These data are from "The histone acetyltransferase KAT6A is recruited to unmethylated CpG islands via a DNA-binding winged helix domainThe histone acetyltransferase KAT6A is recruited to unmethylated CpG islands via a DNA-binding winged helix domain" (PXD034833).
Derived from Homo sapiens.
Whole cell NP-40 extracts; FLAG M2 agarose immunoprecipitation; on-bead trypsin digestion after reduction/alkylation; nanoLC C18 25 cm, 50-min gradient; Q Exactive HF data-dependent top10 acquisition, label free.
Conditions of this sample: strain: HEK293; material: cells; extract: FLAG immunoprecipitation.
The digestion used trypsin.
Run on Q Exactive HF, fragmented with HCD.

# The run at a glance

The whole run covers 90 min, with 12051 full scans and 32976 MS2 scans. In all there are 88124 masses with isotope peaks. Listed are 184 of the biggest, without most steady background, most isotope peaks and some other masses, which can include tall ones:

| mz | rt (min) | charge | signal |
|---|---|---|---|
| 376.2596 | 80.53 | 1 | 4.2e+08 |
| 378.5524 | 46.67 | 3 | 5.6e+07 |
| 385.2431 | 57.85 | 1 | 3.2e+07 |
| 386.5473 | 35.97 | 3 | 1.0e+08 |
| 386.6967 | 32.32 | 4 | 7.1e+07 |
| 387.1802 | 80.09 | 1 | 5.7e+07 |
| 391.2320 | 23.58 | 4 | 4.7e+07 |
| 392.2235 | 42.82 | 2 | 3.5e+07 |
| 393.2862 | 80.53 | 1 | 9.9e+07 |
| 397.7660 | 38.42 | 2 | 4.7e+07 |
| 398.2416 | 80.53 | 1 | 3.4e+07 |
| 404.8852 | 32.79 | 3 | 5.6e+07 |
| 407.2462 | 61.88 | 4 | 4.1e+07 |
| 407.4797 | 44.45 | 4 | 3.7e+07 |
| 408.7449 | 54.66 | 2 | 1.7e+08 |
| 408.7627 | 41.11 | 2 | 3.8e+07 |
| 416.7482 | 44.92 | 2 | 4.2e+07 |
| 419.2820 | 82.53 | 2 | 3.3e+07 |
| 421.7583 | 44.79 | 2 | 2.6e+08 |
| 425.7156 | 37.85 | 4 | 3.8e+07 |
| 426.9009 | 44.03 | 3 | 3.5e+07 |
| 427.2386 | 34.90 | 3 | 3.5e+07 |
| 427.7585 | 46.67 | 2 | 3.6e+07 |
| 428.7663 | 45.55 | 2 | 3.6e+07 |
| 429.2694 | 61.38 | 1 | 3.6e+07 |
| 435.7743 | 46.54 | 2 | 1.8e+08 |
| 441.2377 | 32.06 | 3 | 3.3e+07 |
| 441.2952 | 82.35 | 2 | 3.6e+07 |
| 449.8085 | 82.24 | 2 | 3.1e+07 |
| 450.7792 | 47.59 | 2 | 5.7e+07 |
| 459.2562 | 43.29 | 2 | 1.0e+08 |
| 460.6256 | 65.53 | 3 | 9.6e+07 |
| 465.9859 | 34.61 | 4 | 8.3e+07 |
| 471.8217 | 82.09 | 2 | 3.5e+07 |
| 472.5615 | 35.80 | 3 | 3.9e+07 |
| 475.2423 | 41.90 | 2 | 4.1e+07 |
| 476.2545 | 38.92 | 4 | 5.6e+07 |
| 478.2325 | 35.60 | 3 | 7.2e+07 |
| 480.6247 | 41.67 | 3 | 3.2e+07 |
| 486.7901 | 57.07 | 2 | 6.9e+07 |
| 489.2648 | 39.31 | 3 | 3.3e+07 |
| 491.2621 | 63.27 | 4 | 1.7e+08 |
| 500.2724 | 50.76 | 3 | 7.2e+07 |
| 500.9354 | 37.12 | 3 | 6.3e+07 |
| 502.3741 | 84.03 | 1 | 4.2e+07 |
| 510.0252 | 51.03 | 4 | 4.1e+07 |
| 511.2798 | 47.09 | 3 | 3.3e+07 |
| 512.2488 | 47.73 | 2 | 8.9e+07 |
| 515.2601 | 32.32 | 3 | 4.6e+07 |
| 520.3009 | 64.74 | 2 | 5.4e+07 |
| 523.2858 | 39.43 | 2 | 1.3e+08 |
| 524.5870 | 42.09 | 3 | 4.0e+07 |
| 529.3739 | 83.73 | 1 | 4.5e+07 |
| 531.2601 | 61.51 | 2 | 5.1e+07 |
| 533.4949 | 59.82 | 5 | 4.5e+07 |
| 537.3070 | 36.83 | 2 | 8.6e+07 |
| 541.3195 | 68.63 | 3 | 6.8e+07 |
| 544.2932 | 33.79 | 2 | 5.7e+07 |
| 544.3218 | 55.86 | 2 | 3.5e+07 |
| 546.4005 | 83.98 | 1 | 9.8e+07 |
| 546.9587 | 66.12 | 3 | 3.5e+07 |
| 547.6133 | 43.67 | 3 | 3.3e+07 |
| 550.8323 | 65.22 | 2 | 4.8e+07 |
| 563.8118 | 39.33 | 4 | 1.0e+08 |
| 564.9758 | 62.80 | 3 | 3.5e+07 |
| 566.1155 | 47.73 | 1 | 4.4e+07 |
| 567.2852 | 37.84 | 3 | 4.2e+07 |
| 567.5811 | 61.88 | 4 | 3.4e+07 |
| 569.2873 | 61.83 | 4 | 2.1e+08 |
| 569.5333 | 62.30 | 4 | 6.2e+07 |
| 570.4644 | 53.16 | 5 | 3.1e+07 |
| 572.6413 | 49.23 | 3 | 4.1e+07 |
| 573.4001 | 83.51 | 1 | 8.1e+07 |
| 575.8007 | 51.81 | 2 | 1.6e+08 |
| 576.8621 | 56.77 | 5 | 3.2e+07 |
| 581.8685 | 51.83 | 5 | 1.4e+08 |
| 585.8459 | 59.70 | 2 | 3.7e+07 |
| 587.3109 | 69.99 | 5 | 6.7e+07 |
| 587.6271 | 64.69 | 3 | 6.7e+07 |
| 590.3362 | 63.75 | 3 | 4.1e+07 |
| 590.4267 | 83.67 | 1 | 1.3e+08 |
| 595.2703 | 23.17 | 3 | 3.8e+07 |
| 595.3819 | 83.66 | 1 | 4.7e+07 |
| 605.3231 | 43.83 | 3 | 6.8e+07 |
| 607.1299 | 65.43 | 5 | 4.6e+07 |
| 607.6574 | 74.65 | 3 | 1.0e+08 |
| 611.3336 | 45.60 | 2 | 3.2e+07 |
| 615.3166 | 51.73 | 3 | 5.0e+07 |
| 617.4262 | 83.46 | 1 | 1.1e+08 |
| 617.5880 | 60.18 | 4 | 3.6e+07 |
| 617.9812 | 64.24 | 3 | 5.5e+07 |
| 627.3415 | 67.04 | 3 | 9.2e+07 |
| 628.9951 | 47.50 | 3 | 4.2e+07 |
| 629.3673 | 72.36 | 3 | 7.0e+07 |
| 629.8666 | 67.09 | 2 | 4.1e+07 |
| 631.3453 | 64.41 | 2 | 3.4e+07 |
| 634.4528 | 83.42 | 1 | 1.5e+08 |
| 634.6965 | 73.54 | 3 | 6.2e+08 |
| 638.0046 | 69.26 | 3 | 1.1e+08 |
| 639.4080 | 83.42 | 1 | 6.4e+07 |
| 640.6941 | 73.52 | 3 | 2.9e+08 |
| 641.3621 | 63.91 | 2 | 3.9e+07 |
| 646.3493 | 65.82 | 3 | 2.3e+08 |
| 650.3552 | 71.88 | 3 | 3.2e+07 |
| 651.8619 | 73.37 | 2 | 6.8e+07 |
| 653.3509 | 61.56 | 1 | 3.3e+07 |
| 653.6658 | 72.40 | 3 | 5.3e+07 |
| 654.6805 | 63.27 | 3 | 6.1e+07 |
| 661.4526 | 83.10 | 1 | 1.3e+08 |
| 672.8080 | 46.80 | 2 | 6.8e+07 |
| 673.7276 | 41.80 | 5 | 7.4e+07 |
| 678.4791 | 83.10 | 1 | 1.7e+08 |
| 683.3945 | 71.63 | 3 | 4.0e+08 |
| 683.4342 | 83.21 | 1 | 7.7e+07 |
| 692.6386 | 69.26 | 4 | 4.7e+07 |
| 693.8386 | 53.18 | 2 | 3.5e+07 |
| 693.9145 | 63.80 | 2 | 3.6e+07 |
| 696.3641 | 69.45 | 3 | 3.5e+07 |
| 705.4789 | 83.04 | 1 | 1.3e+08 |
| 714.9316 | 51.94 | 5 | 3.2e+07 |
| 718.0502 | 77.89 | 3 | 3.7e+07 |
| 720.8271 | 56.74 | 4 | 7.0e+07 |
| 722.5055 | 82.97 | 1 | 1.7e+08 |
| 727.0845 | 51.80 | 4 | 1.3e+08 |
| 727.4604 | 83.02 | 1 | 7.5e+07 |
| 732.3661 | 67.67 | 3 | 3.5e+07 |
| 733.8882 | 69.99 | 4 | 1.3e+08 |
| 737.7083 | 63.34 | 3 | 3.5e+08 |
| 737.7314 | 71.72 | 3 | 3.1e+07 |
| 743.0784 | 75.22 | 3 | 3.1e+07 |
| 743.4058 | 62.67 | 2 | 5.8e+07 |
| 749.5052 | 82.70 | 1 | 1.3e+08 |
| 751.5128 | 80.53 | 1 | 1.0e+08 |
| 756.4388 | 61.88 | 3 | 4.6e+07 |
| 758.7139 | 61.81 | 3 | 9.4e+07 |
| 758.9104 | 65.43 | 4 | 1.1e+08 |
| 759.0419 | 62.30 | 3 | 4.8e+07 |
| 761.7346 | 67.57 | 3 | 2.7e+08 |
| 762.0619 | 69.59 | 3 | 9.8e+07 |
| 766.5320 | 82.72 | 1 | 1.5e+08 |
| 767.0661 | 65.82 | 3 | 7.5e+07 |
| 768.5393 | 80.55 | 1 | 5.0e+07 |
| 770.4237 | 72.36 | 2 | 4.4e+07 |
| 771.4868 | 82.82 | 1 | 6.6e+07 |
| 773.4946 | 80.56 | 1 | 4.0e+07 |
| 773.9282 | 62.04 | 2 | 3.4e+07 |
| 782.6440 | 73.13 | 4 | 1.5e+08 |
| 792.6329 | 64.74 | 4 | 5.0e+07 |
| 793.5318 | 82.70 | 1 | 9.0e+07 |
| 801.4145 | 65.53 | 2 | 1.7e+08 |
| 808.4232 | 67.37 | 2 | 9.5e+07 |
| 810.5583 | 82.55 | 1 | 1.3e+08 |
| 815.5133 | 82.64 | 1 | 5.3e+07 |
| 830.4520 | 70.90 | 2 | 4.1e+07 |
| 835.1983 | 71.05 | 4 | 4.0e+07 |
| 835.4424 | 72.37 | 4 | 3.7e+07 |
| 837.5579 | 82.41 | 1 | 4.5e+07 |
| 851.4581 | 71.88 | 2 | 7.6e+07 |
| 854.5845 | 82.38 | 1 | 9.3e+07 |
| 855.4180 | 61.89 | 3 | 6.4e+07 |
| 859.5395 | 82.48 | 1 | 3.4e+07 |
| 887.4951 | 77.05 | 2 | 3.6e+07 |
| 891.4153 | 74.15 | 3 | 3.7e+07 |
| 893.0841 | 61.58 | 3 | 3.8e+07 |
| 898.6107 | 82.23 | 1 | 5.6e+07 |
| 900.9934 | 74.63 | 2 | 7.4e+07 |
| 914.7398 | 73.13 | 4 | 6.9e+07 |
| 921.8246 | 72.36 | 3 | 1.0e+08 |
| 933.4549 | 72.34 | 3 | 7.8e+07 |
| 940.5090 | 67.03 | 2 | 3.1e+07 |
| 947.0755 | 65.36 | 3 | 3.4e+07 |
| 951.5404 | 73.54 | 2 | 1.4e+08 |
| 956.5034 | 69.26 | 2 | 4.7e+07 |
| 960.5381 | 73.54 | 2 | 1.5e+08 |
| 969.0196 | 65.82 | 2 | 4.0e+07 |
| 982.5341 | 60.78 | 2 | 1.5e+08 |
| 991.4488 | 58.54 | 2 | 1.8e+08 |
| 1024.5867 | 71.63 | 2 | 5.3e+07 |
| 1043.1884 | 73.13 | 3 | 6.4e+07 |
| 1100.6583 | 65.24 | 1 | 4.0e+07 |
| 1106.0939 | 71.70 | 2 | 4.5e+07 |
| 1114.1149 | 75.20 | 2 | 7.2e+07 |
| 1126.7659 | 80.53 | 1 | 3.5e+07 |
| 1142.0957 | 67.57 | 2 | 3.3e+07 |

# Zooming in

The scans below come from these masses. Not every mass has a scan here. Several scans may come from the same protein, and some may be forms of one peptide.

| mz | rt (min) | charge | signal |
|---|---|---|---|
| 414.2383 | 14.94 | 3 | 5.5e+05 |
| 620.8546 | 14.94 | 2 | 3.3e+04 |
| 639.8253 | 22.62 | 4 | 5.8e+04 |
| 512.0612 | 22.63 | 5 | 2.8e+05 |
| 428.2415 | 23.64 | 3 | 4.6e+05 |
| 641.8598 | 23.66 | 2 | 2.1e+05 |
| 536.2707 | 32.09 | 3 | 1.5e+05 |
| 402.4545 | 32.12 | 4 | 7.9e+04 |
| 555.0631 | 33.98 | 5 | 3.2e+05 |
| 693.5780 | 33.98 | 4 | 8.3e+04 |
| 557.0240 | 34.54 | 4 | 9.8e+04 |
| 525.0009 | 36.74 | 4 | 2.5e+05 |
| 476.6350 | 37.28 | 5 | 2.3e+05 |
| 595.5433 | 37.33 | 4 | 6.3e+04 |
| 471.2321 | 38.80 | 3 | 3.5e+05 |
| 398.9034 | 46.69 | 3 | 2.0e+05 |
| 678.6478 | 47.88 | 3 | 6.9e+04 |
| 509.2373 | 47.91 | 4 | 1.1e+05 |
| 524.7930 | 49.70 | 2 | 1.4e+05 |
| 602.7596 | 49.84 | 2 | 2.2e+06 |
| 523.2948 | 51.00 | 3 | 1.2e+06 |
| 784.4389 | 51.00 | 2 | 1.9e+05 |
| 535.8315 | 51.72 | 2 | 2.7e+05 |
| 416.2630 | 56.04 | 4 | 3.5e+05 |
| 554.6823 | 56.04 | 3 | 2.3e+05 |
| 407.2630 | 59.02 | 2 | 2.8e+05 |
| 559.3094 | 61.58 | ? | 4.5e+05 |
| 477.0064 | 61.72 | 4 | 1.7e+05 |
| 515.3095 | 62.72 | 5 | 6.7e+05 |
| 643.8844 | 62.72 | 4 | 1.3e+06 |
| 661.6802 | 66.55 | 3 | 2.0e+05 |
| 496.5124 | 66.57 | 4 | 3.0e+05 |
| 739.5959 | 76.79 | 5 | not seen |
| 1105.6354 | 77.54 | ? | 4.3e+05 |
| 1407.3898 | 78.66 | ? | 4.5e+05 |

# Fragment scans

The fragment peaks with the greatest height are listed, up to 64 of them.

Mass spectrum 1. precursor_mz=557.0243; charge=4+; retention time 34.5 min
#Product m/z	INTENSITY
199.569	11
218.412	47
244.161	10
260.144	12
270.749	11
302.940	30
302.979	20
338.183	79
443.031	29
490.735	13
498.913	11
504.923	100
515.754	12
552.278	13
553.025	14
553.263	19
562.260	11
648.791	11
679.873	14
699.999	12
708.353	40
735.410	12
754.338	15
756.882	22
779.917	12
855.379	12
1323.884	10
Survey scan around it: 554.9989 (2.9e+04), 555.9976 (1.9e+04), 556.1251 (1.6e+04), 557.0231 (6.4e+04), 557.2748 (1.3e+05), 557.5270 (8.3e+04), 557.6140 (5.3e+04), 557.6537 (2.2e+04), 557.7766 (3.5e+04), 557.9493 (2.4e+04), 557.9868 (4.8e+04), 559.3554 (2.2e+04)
Fragment annotation:
338.18 → y2
552.28 → y4
754.34 → y6
855.38 → y15^2
260.14 → b2
ID: KMKKPSTSGQNFHSDVDYR 90%
From: OTU domain-containing protein 4 (OTUD4, Q01804)

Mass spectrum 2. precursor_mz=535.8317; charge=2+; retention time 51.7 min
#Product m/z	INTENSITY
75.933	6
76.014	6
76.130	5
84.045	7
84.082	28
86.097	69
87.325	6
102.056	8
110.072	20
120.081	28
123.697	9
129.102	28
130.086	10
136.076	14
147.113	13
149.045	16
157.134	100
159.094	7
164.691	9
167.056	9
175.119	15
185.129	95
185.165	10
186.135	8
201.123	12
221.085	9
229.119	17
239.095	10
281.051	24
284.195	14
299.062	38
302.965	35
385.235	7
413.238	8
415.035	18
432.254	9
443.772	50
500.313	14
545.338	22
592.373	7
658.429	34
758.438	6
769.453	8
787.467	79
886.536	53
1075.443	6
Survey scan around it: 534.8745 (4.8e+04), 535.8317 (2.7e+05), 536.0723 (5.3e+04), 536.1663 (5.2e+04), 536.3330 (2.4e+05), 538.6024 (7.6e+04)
Fragment annotation:
147.11 → y1
432.25 → y3
545.34 → y4
658.43 → y5
787.47 → y6
886.54 → y7
443.77 → y7^2
500.31 → y8^2
185.13 → b2
284.20 → b3
413.24 → b4
129.10 → y1-H2O
130.09 → y1-NH3
769.45 → y6-H2O
385.24 → y6-H2O^2
157.13 → a2
201.12 → internal VE-CO
229.12 → internal VE
84.05 → imm E-H2O
84.08 → imm K-NH3
86.10 → imm L/I
102.06 → imm E
ID: ALVELLREK 99%
From: Rho guanine nucleotide exchange factor 2 (ARHGEF2, Q92974)

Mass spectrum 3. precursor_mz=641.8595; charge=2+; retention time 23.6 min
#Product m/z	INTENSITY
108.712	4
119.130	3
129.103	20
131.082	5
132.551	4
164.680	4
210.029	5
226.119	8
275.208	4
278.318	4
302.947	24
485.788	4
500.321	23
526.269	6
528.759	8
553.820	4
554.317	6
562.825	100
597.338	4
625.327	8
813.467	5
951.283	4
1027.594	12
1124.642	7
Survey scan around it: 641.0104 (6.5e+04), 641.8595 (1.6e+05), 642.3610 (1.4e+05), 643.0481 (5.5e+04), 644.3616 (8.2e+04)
Fragment annotation:
275.21 → y2
500.32 → y4
485.79 → y9^2
1027.59 → y10
1124.64 → y11
562.83 → y11^2
129.10 → y1-H2O
553.82 → y11-H2O^2
554.32 → y11-NH3^2
131.08 → a2
226.12 → internal PQ
ID: SAPGGGSK(ac)VPQKK 90%
From: Nucleophosmin (NPM1, P06748)

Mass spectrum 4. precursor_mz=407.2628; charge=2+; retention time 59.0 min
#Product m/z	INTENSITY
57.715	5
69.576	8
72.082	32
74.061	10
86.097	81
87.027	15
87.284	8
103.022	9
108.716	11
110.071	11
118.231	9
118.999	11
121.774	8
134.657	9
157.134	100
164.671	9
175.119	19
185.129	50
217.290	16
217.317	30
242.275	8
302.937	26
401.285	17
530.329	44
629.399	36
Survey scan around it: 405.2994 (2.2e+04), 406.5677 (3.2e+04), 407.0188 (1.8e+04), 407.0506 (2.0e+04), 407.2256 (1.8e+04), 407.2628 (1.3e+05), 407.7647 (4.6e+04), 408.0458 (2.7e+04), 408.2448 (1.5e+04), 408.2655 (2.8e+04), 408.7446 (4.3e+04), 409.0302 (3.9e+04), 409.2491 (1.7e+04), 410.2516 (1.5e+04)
Against scan 2, the neutral mass is about 257.14 Da lighter. Shared peaks include scan 2's b2. Shifted by that mass: scan 2's y3 to 175.12 (y1 here), y5 to 401.29 (y3 here), y6 to 530.33 (y4 here), y7 to 629.40 (y5 here).
Fragment annotation:
175.12 → y1
401.29 → y3
530.33 → y4
629.40 → y5
185.13 → b2
157.13 → a2
72.08 → imm V
86.10 → imm L/I
ID: ALVELLR 95%
From: Rho guanine nucleotide exchange factor 2 (ARHGEF2, Q92974)

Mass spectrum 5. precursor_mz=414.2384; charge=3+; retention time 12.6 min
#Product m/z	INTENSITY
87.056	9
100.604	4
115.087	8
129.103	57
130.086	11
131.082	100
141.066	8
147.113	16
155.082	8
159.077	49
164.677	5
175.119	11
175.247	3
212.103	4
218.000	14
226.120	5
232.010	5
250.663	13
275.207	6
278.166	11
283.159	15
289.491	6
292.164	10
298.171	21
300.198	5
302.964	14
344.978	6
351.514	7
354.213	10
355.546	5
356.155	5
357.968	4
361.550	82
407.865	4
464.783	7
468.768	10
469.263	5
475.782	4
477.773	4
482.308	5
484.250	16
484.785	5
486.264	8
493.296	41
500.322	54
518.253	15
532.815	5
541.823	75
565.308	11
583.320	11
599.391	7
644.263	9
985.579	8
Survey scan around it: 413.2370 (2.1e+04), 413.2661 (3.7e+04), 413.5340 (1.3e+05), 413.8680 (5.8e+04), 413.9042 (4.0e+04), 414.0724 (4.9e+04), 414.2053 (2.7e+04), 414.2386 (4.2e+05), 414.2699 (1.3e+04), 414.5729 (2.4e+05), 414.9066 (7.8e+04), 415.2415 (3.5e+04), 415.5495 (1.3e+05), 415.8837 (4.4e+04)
Relative to scan 3, this peptide measures about 42.01 Da lighter. The peaks in common include that scan's y2 and y4. Moved by the same mass, divided by the ion's charge: that scan's y9^2 to 464.78, y10 to 985.58, y11^2 to 541.82.
Fragment annotation:
147.11 → y1
275.21 → y2
500.32 → y4
250.66 → y4^2
599.39 → y5
300.20 → y5^2
464.78 → y9^2
985.58 → y10
493.30 → y10^2
541.82 → y11^2
361.55 → y11^3
159.08 → b2
129.10 → y1-H2O
130.09 → y1-NH3
482.31 → y4-H2O
484.79 → y10-NH3^2
532.82 → y11-H2O^2
141.07 → b2-H2O
131.08 → a2
155.08 → internal PG
212.10 → internal PGG
226.12 → internal PQ
354.21 → internal PQK
356.16 → internal PGGGS
484.25 → internal PGGGSK
ID: SAPGGGSKVPQKK 99%
From: Nucleophosmin (NPM1, P06748)

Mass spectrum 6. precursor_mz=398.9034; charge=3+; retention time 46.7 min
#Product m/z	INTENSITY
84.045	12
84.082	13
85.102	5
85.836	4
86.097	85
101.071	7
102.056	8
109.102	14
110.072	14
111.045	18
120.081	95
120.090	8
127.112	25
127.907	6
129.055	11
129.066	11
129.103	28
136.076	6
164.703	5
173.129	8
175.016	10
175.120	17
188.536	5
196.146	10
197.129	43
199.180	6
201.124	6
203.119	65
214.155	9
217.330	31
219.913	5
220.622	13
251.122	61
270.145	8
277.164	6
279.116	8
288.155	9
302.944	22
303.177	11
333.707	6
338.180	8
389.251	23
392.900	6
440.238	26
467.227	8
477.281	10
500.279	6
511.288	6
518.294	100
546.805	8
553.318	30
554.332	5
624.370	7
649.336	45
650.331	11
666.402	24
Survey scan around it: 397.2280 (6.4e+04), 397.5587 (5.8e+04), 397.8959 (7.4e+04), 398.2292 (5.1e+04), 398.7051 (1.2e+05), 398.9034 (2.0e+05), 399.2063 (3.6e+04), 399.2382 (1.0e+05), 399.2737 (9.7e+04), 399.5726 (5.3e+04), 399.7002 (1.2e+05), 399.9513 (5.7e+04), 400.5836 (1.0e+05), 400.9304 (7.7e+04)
Fragment annotation:
175.12 → y1
303.18 → y2
440.24 → y3
220.62 → y3^2
553.32 → y4
277.16 → y4^2
666.40 → y5
333.71 → y5^2
477.28 → y8^2
511.29 → b5-H2O
624.37 → b6-H2O
101.07 → a1
214.16 → a2
392.90 → precursor-H2O^3
270.15 → internal ISS-H2O
288.16 → internal ISS
84.05 → imm Q-NH3
86.10 → imm L/I
110.07 → imm H
ID: QISSILLHQR 99%
From: Zinc finger protein 667 (ZNF667, Q5HYK9)

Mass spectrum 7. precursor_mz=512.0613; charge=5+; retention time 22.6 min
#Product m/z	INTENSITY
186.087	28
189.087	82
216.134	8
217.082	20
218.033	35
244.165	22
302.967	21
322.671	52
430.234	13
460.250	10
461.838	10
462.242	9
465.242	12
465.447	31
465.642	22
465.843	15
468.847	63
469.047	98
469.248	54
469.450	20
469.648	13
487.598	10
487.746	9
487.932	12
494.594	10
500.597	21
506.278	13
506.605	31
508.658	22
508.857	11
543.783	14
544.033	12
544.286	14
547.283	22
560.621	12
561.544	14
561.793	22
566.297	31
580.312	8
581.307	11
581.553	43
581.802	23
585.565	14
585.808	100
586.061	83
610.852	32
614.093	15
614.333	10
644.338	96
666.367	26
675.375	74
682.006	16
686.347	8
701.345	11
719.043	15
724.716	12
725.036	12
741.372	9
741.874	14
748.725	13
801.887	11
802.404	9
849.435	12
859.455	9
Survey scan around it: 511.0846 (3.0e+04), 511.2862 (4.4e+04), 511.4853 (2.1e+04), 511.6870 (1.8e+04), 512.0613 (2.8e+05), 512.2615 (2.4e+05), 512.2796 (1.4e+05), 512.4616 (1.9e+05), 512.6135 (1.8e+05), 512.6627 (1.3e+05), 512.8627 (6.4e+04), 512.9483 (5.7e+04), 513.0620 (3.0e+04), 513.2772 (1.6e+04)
Fragment annotation:
460.25 → y4
547.28 → y5
644.34 → y6
322.67 → y6^2
859.46 → y8
430.23 → y8^2
487.75 → y9^2
580.31 → y11^2
701.35 → y13^2
801.89 → y15^2
682.01 → y19^3
724.72 → y20^3
468.85 → y22^5
217.08 → b2
469.25 → b9-NH3^2
189.09 → a2
508.66 → precursor-NH3^5
469.05 → y22^5+i
508.86 → precursor-NH3^5+i
ID: DTPAKNAQKSNQNGKDSKPSSTPR 90%
From: Nucleophosmin (NPM1, P06748)

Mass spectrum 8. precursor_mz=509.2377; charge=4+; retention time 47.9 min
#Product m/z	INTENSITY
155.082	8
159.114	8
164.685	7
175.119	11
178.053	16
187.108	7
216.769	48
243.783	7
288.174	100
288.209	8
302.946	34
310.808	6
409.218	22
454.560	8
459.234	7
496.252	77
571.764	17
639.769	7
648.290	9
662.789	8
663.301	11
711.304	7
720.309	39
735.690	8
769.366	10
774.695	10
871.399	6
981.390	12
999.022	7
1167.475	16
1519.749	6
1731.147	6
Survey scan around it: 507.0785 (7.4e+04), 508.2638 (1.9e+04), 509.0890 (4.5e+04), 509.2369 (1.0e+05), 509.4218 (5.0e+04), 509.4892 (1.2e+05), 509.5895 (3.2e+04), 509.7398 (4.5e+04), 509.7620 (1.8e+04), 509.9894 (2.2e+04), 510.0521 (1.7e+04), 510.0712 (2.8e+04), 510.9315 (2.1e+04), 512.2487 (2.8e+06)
Fragment annotation:
175.12 → y1
409.22 → y3
496.25 → y4
459.23 → b4
662.79 → b11^2
720.31 → b12^2
711.30 → b12-H2O^2
ID: GSKWNTRESYDDVSSFR 90%
From: Probable rRNA-processing protein EBP2 (EBNA1BP2, Q99848)

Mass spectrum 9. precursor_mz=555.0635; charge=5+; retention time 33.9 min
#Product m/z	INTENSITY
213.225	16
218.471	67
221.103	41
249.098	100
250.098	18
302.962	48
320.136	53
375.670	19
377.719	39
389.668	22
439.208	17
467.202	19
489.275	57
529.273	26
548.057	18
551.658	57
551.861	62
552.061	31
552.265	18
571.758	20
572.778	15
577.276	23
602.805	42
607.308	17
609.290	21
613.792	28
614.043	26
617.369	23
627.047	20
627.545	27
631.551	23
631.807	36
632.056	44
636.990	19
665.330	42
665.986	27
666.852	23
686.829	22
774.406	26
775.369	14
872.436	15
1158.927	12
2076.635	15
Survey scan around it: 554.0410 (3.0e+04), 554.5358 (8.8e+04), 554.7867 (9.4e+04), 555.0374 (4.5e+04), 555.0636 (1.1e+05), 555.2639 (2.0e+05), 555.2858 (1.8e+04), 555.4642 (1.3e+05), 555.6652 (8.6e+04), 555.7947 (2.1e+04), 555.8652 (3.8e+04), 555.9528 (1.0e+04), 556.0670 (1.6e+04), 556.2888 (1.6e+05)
Fragment annotation:
489.28 → y4
617.37 → y5
377.72 → y6^2
529.27 → y9^2
602.81 → y10^2
666.85 → y11^2
774.41 → y13^2
607.31 → y16^3
665.33 → y18^3
249.10 → b2
320.14 → b3
467.20 → b4
389.67 → b7^2
221.10 → a2
439.21 → a4
551.66 → precursor-NH3^5
551.86 → precursor-NH3^5+i
552.06 → precursor-NH3^5+2i
552.27 → precursor-NH3^5+3i
ID: (pyro)-QHAFSSHSSGSQSQKFSSEHKNLSR 99%
From: OTU domain-containing protein 4 (OTUD4, Q01804)

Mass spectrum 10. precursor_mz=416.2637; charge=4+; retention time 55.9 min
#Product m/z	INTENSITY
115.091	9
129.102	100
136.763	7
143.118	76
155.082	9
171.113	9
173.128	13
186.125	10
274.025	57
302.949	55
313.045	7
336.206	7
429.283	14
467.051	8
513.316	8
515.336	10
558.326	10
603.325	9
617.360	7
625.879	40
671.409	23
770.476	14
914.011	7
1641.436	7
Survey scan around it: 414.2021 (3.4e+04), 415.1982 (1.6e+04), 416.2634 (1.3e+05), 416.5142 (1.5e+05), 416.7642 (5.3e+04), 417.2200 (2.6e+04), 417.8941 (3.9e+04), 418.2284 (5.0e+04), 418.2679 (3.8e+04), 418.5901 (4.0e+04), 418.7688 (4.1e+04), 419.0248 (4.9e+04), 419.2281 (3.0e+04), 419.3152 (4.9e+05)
Fragment annotation:
429.28 → y4
558.33 → y5
671.41 → y6
336.21 → y6^2
770.48 → y7
625.88 → y12^2
171.11 → b2
129.10 → y1-H2O
617.36 → y12-NH3^2
143.12 → a2
ID: GLLKPGLNVVLEGPKK 90%
From: Probable rRNA-processing protein EBP2 (EBNA1BP2, Q99848)

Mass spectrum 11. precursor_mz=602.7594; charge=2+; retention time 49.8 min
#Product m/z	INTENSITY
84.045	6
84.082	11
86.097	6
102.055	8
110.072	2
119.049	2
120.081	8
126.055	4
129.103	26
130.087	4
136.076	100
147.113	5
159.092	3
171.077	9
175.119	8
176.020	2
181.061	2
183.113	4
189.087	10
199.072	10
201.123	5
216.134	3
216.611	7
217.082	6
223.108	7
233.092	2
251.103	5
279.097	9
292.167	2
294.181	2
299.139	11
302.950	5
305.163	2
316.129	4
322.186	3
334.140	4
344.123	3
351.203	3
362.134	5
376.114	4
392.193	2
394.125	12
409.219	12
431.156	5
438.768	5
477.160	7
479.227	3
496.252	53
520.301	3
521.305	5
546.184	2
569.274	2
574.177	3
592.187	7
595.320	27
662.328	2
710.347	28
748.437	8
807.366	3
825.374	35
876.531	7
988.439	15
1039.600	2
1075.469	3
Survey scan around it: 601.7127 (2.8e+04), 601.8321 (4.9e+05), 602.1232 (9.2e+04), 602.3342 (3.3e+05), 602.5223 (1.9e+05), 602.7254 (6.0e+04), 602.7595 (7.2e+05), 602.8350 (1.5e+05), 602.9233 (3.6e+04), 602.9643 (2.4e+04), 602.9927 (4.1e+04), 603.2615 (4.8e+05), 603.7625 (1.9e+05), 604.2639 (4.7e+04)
Compared with scan 8, the neutral mass is about 829.42 Da lighter. Recurring here: that scan's y1, y3 and y4.
Fragment annotation:
175.12 → y1
322.19 → y2
409.22 → y3
496.25 → y4
595.32 → y5
710.35 → y6
825.37 → y7
988.44 → y8
1075.47 → y9
217.08 → b2
305.16 → y2-NH3
392.19 → y3-NH3
479.23 → y4-NH3
807.37 → y7-H2O
199.07 → b2-H2O
362.13 → b3-H2O
477.16 → b4-H2O
592.19 → b5-H2O
102.06 → a1
189.09 → a2
223.11 → internal SY-CO
233.09 → internal SY-H2O
251.10 → internal SY
279.10 → internal YD
394.13 → internal YDD
84.05 → imm E-H2O
120.08 → imm F
136.08 → imm Y
ID: ESYDDVSSFR 99%
From: Probable rRNA-processing protein EBP2 (EBNA1BP2, Q99848)
Looks chimeric with: YYKNIGLGFK [z=2] - y1 147.11, y2 294.18, y3 351.20, y5 521.31, b4 569.27, y7 748.44, y8 876.53, y9 1039.60

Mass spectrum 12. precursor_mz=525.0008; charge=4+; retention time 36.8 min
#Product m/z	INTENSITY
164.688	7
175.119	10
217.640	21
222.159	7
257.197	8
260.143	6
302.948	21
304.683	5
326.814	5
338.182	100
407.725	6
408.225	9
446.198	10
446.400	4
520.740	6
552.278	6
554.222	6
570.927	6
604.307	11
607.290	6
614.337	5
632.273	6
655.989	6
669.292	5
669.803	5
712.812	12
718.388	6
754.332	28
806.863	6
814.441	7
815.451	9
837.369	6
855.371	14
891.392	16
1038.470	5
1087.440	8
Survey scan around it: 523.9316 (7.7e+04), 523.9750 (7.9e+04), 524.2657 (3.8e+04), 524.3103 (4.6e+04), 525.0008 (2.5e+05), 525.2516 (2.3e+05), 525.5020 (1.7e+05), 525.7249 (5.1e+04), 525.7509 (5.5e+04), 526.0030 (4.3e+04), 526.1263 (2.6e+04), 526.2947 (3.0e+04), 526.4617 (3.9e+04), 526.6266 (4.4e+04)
Compared with scan 1, this peptide measures about 128.09 Da lighter. Recurring here: scan 1's y2, y4, y6 and y15^2.
Fragment annotation:
175.12 → y1
338.18 → y2
552.28 → y4
754.33 → y6
891.39 → y7
446.20 → y7^2
1038.47 → y8
669.29 → y11^2
712.81 → y12^2
806.86 → y14^2
855.37 → y15^2
655.99 → y17^3
260.14 → b2
632.27 → y10-NH3^2
520.74 → precursor-NH3^4
257.20 → internal KK
ID: MKKPSTSGQNFHSDVDYR 99%
From: OTU domain-containing protein 4 (OTUD4, Q01804)

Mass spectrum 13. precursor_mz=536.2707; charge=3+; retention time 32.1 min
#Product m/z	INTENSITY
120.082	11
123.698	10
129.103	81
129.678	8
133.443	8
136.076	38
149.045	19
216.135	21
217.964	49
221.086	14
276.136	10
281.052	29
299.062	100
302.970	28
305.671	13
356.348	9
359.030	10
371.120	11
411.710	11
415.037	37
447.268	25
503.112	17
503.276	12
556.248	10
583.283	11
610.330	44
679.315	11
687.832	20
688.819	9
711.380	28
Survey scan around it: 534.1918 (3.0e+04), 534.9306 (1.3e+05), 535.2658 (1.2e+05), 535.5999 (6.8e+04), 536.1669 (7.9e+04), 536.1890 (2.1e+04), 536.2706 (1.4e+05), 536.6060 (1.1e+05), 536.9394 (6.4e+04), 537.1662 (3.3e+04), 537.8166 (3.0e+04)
Fragment annotation:
447.27 → y4
610.33 → y5
305.67 → y5^2
711.38 → y6
216.14 → b2
129.10 → y1-H2O
411.71 → y7-NH3^2
687.83 → y11-NH3^2
120.08 → imm F
136.08 → imm Y
ID: SKQFYNQTYGSRK 90%
From: OTU domain-containing protein 4 (OTUD4, Q01804)

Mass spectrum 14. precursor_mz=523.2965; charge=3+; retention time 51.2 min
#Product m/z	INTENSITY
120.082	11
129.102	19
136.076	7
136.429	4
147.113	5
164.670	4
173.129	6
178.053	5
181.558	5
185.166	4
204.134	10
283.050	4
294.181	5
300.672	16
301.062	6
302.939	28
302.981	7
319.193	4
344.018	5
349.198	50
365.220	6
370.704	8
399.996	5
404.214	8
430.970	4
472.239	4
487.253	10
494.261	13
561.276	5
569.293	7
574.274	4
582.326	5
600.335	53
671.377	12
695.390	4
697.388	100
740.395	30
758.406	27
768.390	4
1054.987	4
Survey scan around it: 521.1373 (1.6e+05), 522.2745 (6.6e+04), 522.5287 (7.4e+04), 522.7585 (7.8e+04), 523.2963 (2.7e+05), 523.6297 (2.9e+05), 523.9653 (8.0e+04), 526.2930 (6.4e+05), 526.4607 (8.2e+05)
Fragment annotation:
147.11 → y1
204.13 → y2
404.21 → y4
697.39 → y7
349.20 → y7^2
487.25 → b5
600.34 → b6
300.67 → b6^2
671.38 → b7
758.41 → b8
129.10 → y1-H2O
582.33 → b6-H2O
740.40 → b8-H2O
370.70 → b8-H2O^2
294.18 → internal PPV
365.22 → internal PPVA
494.26 → internal PPVAE
ID: KADTALASIPPVAEGK 99%
From: OTU domain-containing protein 4 (OTUD4, Q01804)

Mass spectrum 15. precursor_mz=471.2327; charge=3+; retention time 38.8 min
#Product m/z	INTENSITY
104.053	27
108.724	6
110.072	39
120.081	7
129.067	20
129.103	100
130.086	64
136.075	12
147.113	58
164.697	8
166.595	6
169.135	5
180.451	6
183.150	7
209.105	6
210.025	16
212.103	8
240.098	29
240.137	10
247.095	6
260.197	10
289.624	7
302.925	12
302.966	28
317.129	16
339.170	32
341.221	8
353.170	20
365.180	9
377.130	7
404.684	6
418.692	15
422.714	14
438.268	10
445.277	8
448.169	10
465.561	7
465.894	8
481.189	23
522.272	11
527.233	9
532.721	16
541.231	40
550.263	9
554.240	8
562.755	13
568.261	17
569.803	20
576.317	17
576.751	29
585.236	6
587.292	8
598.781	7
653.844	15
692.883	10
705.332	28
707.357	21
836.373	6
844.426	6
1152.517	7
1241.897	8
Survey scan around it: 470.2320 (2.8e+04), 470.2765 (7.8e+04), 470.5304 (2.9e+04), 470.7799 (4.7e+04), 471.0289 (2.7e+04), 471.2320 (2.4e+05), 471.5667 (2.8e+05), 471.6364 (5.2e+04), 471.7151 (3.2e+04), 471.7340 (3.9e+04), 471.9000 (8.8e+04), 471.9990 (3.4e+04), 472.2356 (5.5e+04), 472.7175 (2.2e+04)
Fragment annotation:
147.11 → y1
260.20 → y2
445.28 → y4
576.32 → y5
707.36 → y6
844.43 → y7
422.71 → y7^2
522.27 → y9^2
240.10 → b2
705.33 → b6
353.17 → b6^2
836.37 → b7
418.69 → b7^2
541.23 → b9^2
576.75 → b10^2
129.10 → y1-H2O
130.09 → y1-NH3
550.26 → b5-H2O
532.72 → b9-NH3^2
212.10 → a2
465.56 → precursor-NH3^3
209.11 → internal AH
317.13 → internal MNA
377.13 → internal MMN
448.17 → internal MMNA
104.05 → imm M
110.07 → imm H
465.89 → precursor-NH3^3+i
ID: (pyro)-QQEKAHMMNAIK 99%
From: Probable rRNA-processing protein EBP2 (EBNA1BP2, Q99848)

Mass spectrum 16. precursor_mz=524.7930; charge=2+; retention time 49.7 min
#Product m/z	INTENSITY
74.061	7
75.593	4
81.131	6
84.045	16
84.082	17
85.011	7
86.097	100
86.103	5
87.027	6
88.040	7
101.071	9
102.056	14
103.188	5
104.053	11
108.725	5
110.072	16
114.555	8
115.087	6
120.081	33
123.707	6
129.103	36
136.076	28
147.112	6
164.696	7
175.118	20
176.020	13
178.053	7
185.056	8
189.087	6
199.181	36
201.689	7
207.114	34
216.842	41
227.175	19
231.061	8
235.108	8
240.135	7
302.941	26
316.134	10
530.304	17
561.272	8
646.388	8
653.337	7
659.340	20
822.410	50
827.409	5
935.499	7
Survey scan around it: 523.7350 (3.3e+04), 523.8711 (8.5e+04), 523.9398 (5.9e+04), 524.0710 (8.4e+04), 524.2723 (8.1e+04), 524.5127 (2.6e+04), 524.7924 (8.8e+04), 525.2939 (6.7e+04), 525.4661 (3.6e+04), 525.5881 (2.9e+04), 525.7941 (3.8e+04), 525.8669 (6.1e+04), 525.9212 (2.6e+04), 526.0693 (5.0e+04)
Fragment annotation:
175.12 → y1
530.30 → y4
659.34 → y5
822.41 → y6
935.50 → y7
227.18 → b2
199.18 → a2
84.05 → imm E-H2O
86.10 → imm L/I
101.07 → imm Q
102.06 → imm E
136.08 → imm Y
ID: LLYEIQNR 99%
From: OTU domain-containing protein 4 (OTUD4, Q01804)

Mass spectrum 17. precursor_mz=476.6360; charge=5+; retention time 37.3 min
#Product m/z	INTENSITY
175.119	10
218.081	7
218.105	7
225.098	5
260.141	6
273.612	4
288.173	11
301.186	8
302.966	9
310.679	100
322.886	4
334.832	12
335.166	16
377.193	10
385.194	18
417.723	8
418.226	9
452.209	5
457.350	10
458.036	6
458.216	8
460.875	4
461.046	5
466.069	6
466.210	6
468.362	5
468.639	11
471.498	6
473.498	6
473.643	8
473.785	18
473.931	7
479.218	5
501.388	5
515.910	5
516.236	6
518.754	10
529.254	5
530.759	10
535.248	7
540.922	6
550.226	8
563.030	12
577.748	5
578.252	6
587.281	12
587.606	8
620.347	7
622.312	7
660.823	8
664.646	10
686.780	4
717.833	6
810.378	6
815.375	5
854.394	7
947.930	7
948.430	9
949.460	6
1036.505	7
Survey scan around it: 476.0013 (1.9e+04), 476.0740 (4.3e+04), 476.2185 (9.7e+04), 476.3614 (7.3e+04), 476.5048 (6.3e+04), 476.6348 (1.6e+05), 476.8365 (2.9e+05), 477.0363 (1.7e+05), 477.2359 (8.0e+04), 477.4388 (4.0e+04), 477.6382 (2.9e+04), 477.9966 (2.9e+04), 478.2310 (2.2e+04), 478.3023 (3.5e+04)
Relative to scan 12, this peptide measures about 282.17 Da heavier. Shared peaks include scan 12's b2. Shifted by that mass, divided by the ion's charge: that scan's y2 to 620.35 (y5 here), y6 to 1036.51 (y9 here), y7^2 to 587.28 (y10^2 here), y11^2 to 810.38 (y14^2 here), y14^2 to 947.93 (y17^2 here).
Fragment annotation:
301.19 → y3
620.35 → y5
310.68 → y5^2
417.72 → y7^2
949.46 → y8
1036.51 → y9
518.75 → y9^2
587.28 → y10^2
660.82 → y11^2
717.83 → y12^2
810.38 → y14^2
947.93 → y17^2
664.65 → y18^3
260.14 → b2
515.91 → b14^3
377.19 → internal YRG
948.43 → y17^2+i
ID: MKKPSTSGQNFHSDVDYRGPK 99%
From: OTU domain-containing protein 4 (OTUD4, Q01804)

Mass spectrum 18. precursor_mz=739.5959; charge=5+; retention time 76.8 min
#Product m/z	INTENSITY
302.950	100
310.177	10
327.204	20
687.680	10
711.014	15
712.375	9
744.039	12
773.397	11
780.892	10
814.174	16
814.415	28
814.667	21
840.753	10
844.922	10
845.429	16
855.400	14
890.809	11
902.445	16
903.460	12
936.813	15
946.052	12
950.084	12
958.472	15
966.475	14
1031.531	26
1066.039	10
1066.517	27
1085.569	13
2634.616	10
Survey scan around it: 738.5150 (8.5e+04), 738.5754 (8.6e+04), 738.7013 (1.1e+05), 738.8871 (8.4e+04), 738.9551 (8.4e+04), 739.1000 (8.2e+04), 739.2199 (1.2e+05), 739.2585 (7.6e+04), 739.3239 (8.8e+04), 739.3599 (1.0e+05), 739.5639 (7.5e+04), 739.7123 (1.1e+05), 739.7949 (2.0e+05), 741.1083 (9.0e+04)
Fragment annotation:
844.92 → y14^2
902.45 → y15^2
966.48 → y16^2
711.01 → y18^3
744.04 → y19^3
327.20 → b3
310.18 → b3-NH3
845.43 → y14^2+i
ID: LVNLYGLLHGLQAAVAQQDTLMEARFPEGPERR picked at isotope +1 55%
From: Rho guanine nucleotide exchange factor 2 (ARHGEF2, Q92974), if the peptide is right

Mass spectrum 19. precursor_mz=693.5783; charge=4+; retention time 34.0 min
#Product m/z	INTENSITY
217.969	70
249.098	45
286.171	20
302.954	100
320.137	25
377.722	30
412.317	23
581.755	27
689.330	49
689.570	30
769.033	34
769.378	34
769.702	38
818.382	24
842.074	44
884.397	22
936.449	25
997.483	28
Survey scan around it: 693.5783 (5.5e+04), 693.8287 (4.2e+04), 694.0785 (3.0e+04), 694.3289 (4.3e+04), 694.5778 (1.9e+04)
Same neutral mass as scan 9, at another charge and at about the same time. Recurring here: scan 9's b2, b3 and y6^2.
Fragment annotation:
377.72 → y6^2
997.48 → y18^2
769.03 → y21^3
249.10 → b2
320.14 → b3
689.33 → precursor-NH3^4
ID: (pyro)-QHAFSSHSSGSQSQKFSSEHKNLSR 60%
From: OTU domain-containing protein 4 (OTUD4, Q01804), if the peptide is right

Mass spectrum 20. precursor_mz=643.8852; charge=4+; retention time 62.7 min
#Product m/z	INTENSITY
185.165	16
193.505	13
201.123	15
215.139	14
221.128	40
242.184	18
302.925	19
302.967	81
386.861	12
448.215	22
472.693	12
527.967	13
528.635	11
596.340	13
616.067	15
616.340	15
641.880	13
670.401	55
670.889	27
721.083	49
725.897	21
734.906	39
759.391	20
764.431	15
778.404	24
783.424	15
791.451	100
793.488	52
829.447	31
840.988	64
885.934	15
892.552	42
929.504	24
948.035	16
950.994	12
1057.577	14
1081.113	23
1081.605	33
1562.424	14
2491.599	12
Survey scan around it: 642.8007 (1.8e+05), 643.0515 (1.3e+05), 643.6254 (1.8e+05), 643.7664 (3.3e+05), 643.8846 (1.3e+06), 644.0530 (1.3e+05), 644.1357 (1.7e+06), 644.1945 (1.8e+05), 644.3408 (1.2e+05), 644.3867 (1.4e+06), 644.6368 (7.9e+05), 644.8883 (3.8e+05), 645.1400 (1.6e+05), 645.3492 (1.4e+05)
Fragment annotation:
759.39 → y7
929.50 → y9
641.88 → y12^2
670.40 → y13^2
734.91 → y14^2
791.45 → y15^2
527.97 → y15^3
840.99 → y16^2
1081.11 → y21^2
721.08 → y21^3
793.49 → b8
892.55 → b9
242.18 → y2-H2O
725.90 → y14-H2O^2
1081.61 → y21^2+i
ID: GLLKPGLNVVLEGPKKAVNDVNGLK 90%
From: Probable rRNA-processing protein EBP2 (EBNA1BP2, Q99848)

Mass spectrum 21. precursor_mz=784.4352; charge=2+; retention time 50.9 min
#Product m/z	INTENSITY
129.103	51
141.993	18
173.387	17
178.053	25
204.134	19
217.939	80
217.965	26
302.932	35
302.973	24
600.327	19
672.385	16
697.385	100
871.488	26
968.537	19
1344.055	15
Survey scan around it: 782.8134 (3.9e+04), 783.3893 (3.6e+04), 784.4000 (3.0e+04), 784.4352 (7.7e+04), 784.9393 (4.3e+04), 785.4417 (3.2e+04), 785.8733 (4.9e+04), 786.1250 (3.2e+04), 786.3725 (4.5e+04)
Same neutral mass as scan 14, in a different charge state and at about the same time. Shared peaks include scan 14's b6, y2 and y7.
Fragment annotation:
204.13 → y2
697.39 → y7
600.33 → b6
871.49 → b9
968.54 → b10
129.10 → y1-H2O
ID: KADTALASIPPVAEGK 90%
From: OTU domain-containing protein 4 (OTUD4, Q01804)

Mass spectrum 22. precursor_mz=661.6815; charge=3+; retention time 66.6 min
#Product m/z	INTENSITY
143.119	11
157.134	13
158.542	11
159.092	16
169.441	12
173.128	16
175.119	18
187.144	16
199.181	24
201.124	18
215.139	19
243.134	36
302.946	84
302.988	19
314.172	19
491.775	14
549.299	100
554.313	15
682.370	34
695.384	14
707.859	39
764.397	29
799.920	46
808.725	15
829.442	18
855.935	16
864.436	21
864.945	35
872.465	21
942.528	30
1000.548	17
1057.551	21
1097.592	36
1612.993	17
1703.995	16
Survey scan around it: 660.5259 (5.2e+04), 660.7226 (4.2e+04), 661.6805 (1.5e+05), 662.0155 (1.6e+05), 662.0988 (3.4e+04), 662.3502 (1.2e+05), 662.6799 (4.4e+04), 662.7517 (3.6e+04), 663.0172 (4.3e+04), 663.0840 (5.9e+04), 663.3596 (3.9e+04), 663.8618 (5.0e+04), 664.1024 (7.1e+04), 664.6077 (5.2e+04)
Fragment annotation:
554.31 → y5
682.37 → y7
829.44 → y8
942.53 → y9
1057.55 → y10
707.86 → y13^2
764.40 → y14^2
799.92 → y15^2
864.44 → y16^2
855.94 → y16-NH3^2
314.17 → internal ALE
864.95 → y16^2+i
ID: AALEAIDELDLFGAHGGRK 99%
From: Phosphorylase b kinase regulatory subunit alpha, liver isoform (PHKA2, P46019)

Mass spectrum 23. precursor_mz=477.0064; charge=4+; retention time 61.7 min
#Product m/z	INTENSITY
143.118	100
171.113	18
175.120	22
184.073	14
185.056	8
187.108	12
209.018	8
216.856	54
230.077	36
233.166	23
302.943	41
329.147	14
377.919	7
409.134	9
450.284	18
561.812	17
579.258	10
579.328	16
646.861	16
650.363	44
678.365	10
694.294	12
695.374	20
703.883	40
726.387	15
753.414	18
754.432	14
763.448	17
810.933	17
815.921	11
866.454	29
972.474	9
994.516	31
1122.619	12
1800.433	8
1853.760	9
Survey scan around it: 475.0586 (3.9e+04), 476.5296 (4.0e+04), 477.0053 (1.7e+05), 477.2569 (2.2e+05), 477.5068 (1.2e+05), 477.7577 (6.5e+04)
Fragment annotation:
175.12 → y1
450.28 → y3
579.33 → y4
650.36 → y5
763.45 → y6
866.45 → y7
994.52 → y8
1122.62 → y9
561.81 → y9^2
646.86 → y11^2
703.88 → y12^2
753.41 → y13^2
810.93 → y14^2
171.11 → b2
695.37 → y12-NH3^2
143.12 → a2
230.08 → internal ND
329.15 → internal VND
ID: AVNDVNGLKQCLAEFKR 99%
From: Probable rRNA-processing protein EBP2 (EBNA1BP2, Q99848)

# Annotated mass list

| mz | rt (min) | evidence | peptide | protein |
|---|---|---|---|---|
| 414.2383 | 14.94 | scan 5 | SAPGGGSKVPQKK | NPM1 |
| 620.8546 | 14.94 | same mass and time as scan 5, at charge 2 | SAPGGGSKVPQKK | NPM1 |
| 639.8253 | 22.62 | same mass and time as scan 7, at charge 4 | DTPAKNAQKSNQNGKDSKPSSTPR | NPM1 |
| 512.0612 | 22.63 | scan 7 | DTPAKNAQKSNQNGKDSKPSSTPR | NPM1 |
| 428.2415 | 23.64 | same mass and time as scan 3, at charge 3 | SAPGGGSK(ac)VPQKK | NPM1 |
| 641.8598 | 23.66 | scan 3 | SAPGGGSK(ac)VPQKK | NPM1 |
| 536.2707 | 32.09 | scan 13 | SKQFYNQTYGSRK | OTUD4 |
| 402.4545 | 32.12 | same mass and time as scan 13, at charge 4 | SKQFYNQTYGSRK | OTUD4 |
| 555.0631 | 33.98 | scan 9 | (pyro)-QHAFSSHSSGSQSQKFSSEHKNLSR | OTUD4 |
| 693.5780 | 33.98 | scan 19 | (pyro)-QHAFSSHSSGSQSQKFSSEHKNLSR (uncertain) | OTUD4, if the peptide is right |
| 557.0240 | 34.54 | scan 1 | KMKKPSTSGQNFHSDVDYR | OTUD4 |
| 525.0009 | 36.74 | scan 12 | MKKPSTSGQNFHSDVDYR | OTUD4 |
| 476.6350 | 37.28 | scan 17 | MKKPSTSGQNFHSDVDYRGPK | OTUD4 |
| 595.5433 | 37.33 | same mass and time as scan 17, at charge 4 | MKKPSTSGQNFHSDVDYRGPK | OTUD4 |
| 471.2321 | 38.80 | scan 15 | (pyro)-QQEKAHMMNAIK | EBNA1BP2 |
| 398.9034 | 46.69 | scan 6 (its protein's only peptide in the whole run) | QISSILLHQR | ZNF667 (rests on one peptide) |
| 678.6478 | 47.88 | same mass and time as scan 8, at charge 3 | GSKWNTRESYDDVSSFR | EBNA1BP2 |
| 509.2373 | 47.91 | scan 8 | GSKWNTRESYDDVSSFR | EBNA1BP2 |
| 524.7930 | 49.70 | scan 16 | LLYEIQNR | OTUD4 |
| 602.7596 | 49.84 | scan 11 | ESYDDVSSFR | EBNA1BP2 |
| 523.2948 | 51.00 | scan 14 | KADTALASIPPVAEGK | OTUD4 |
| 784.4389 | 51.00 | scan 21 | KADTALASIPPVAEGK | OTUD4 |
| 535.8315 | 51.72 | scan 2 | ALVELLREK | ARHGEF2 |
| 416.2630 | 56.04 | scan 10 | GLLKPGLNVVLEGPKK | EBNA1BP2 |
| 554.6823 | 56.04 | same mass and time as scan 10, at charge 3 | GLLKPGLNVVLEGPKK | EBNA1BP2 |
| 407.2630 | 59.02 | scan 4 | ALVELLR | ARHGEF2 |
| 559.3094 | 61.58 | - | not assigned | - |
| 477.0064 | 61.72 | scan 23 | AVNDVNGLKQCLAEFKR | EBNA1BP2 |
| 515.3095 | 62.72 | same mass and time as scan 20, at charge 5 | GLLKPGLNVVLEGPKKAVNDVNGLK | EBNA1BP2 |
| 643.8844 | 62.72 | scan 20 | GLLKPGLNVVLEGPKKAVNDVNGLK | EBNA1BP2 |
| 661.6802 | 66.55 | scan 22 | AALEAIDELDLFGAHGGRK | PHKA2 |
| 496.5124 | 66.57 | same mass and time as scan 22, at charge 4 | AALEAIDELDLFGAHGGRK | PHKA2 |
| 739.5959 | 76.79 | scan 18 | LVNLYGLLHGLQAAVAQQDTLMEARFPEGPERR picked at isotope +1 (uncertain) | ARHGEF2, if the peptide is right |
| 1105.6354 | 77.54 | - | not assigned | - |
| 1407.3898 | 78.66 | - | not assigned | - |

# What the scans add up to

- Scans 1, 9, 12, 13, 14, 16, 17 and 21: 7 peptides of OTU domain-containing protein 4 (OTUD4, Q01804). These scans cover residues 344-365, 389-413, 458-465, 945-960 and 1039-1051 of its 1114 residues. Scan 19 may belong here too.
- Scans 2 and 4: 2 peptides of Rho guanine nucleotide exchange factor 2 (ARHGEF2, Q92974). These scans cover residues 603-611 of its 986 residues. Scan 18 may belong here too.
- Scans 3, 5 and 7: 2 peptides of Nucleophosmin (NPM1, P06748). These scans cover residues 143-155 and 198-221 of its 294 residues.
- Scans 8, 10, 11, 15, 20 and 23: 6 peptides of Probable rRNA-processing protein EBP2 (EBNA1BP2, Q99848). These scans cover residues 30-62, 189-200 and 256-272 of its 306 residues.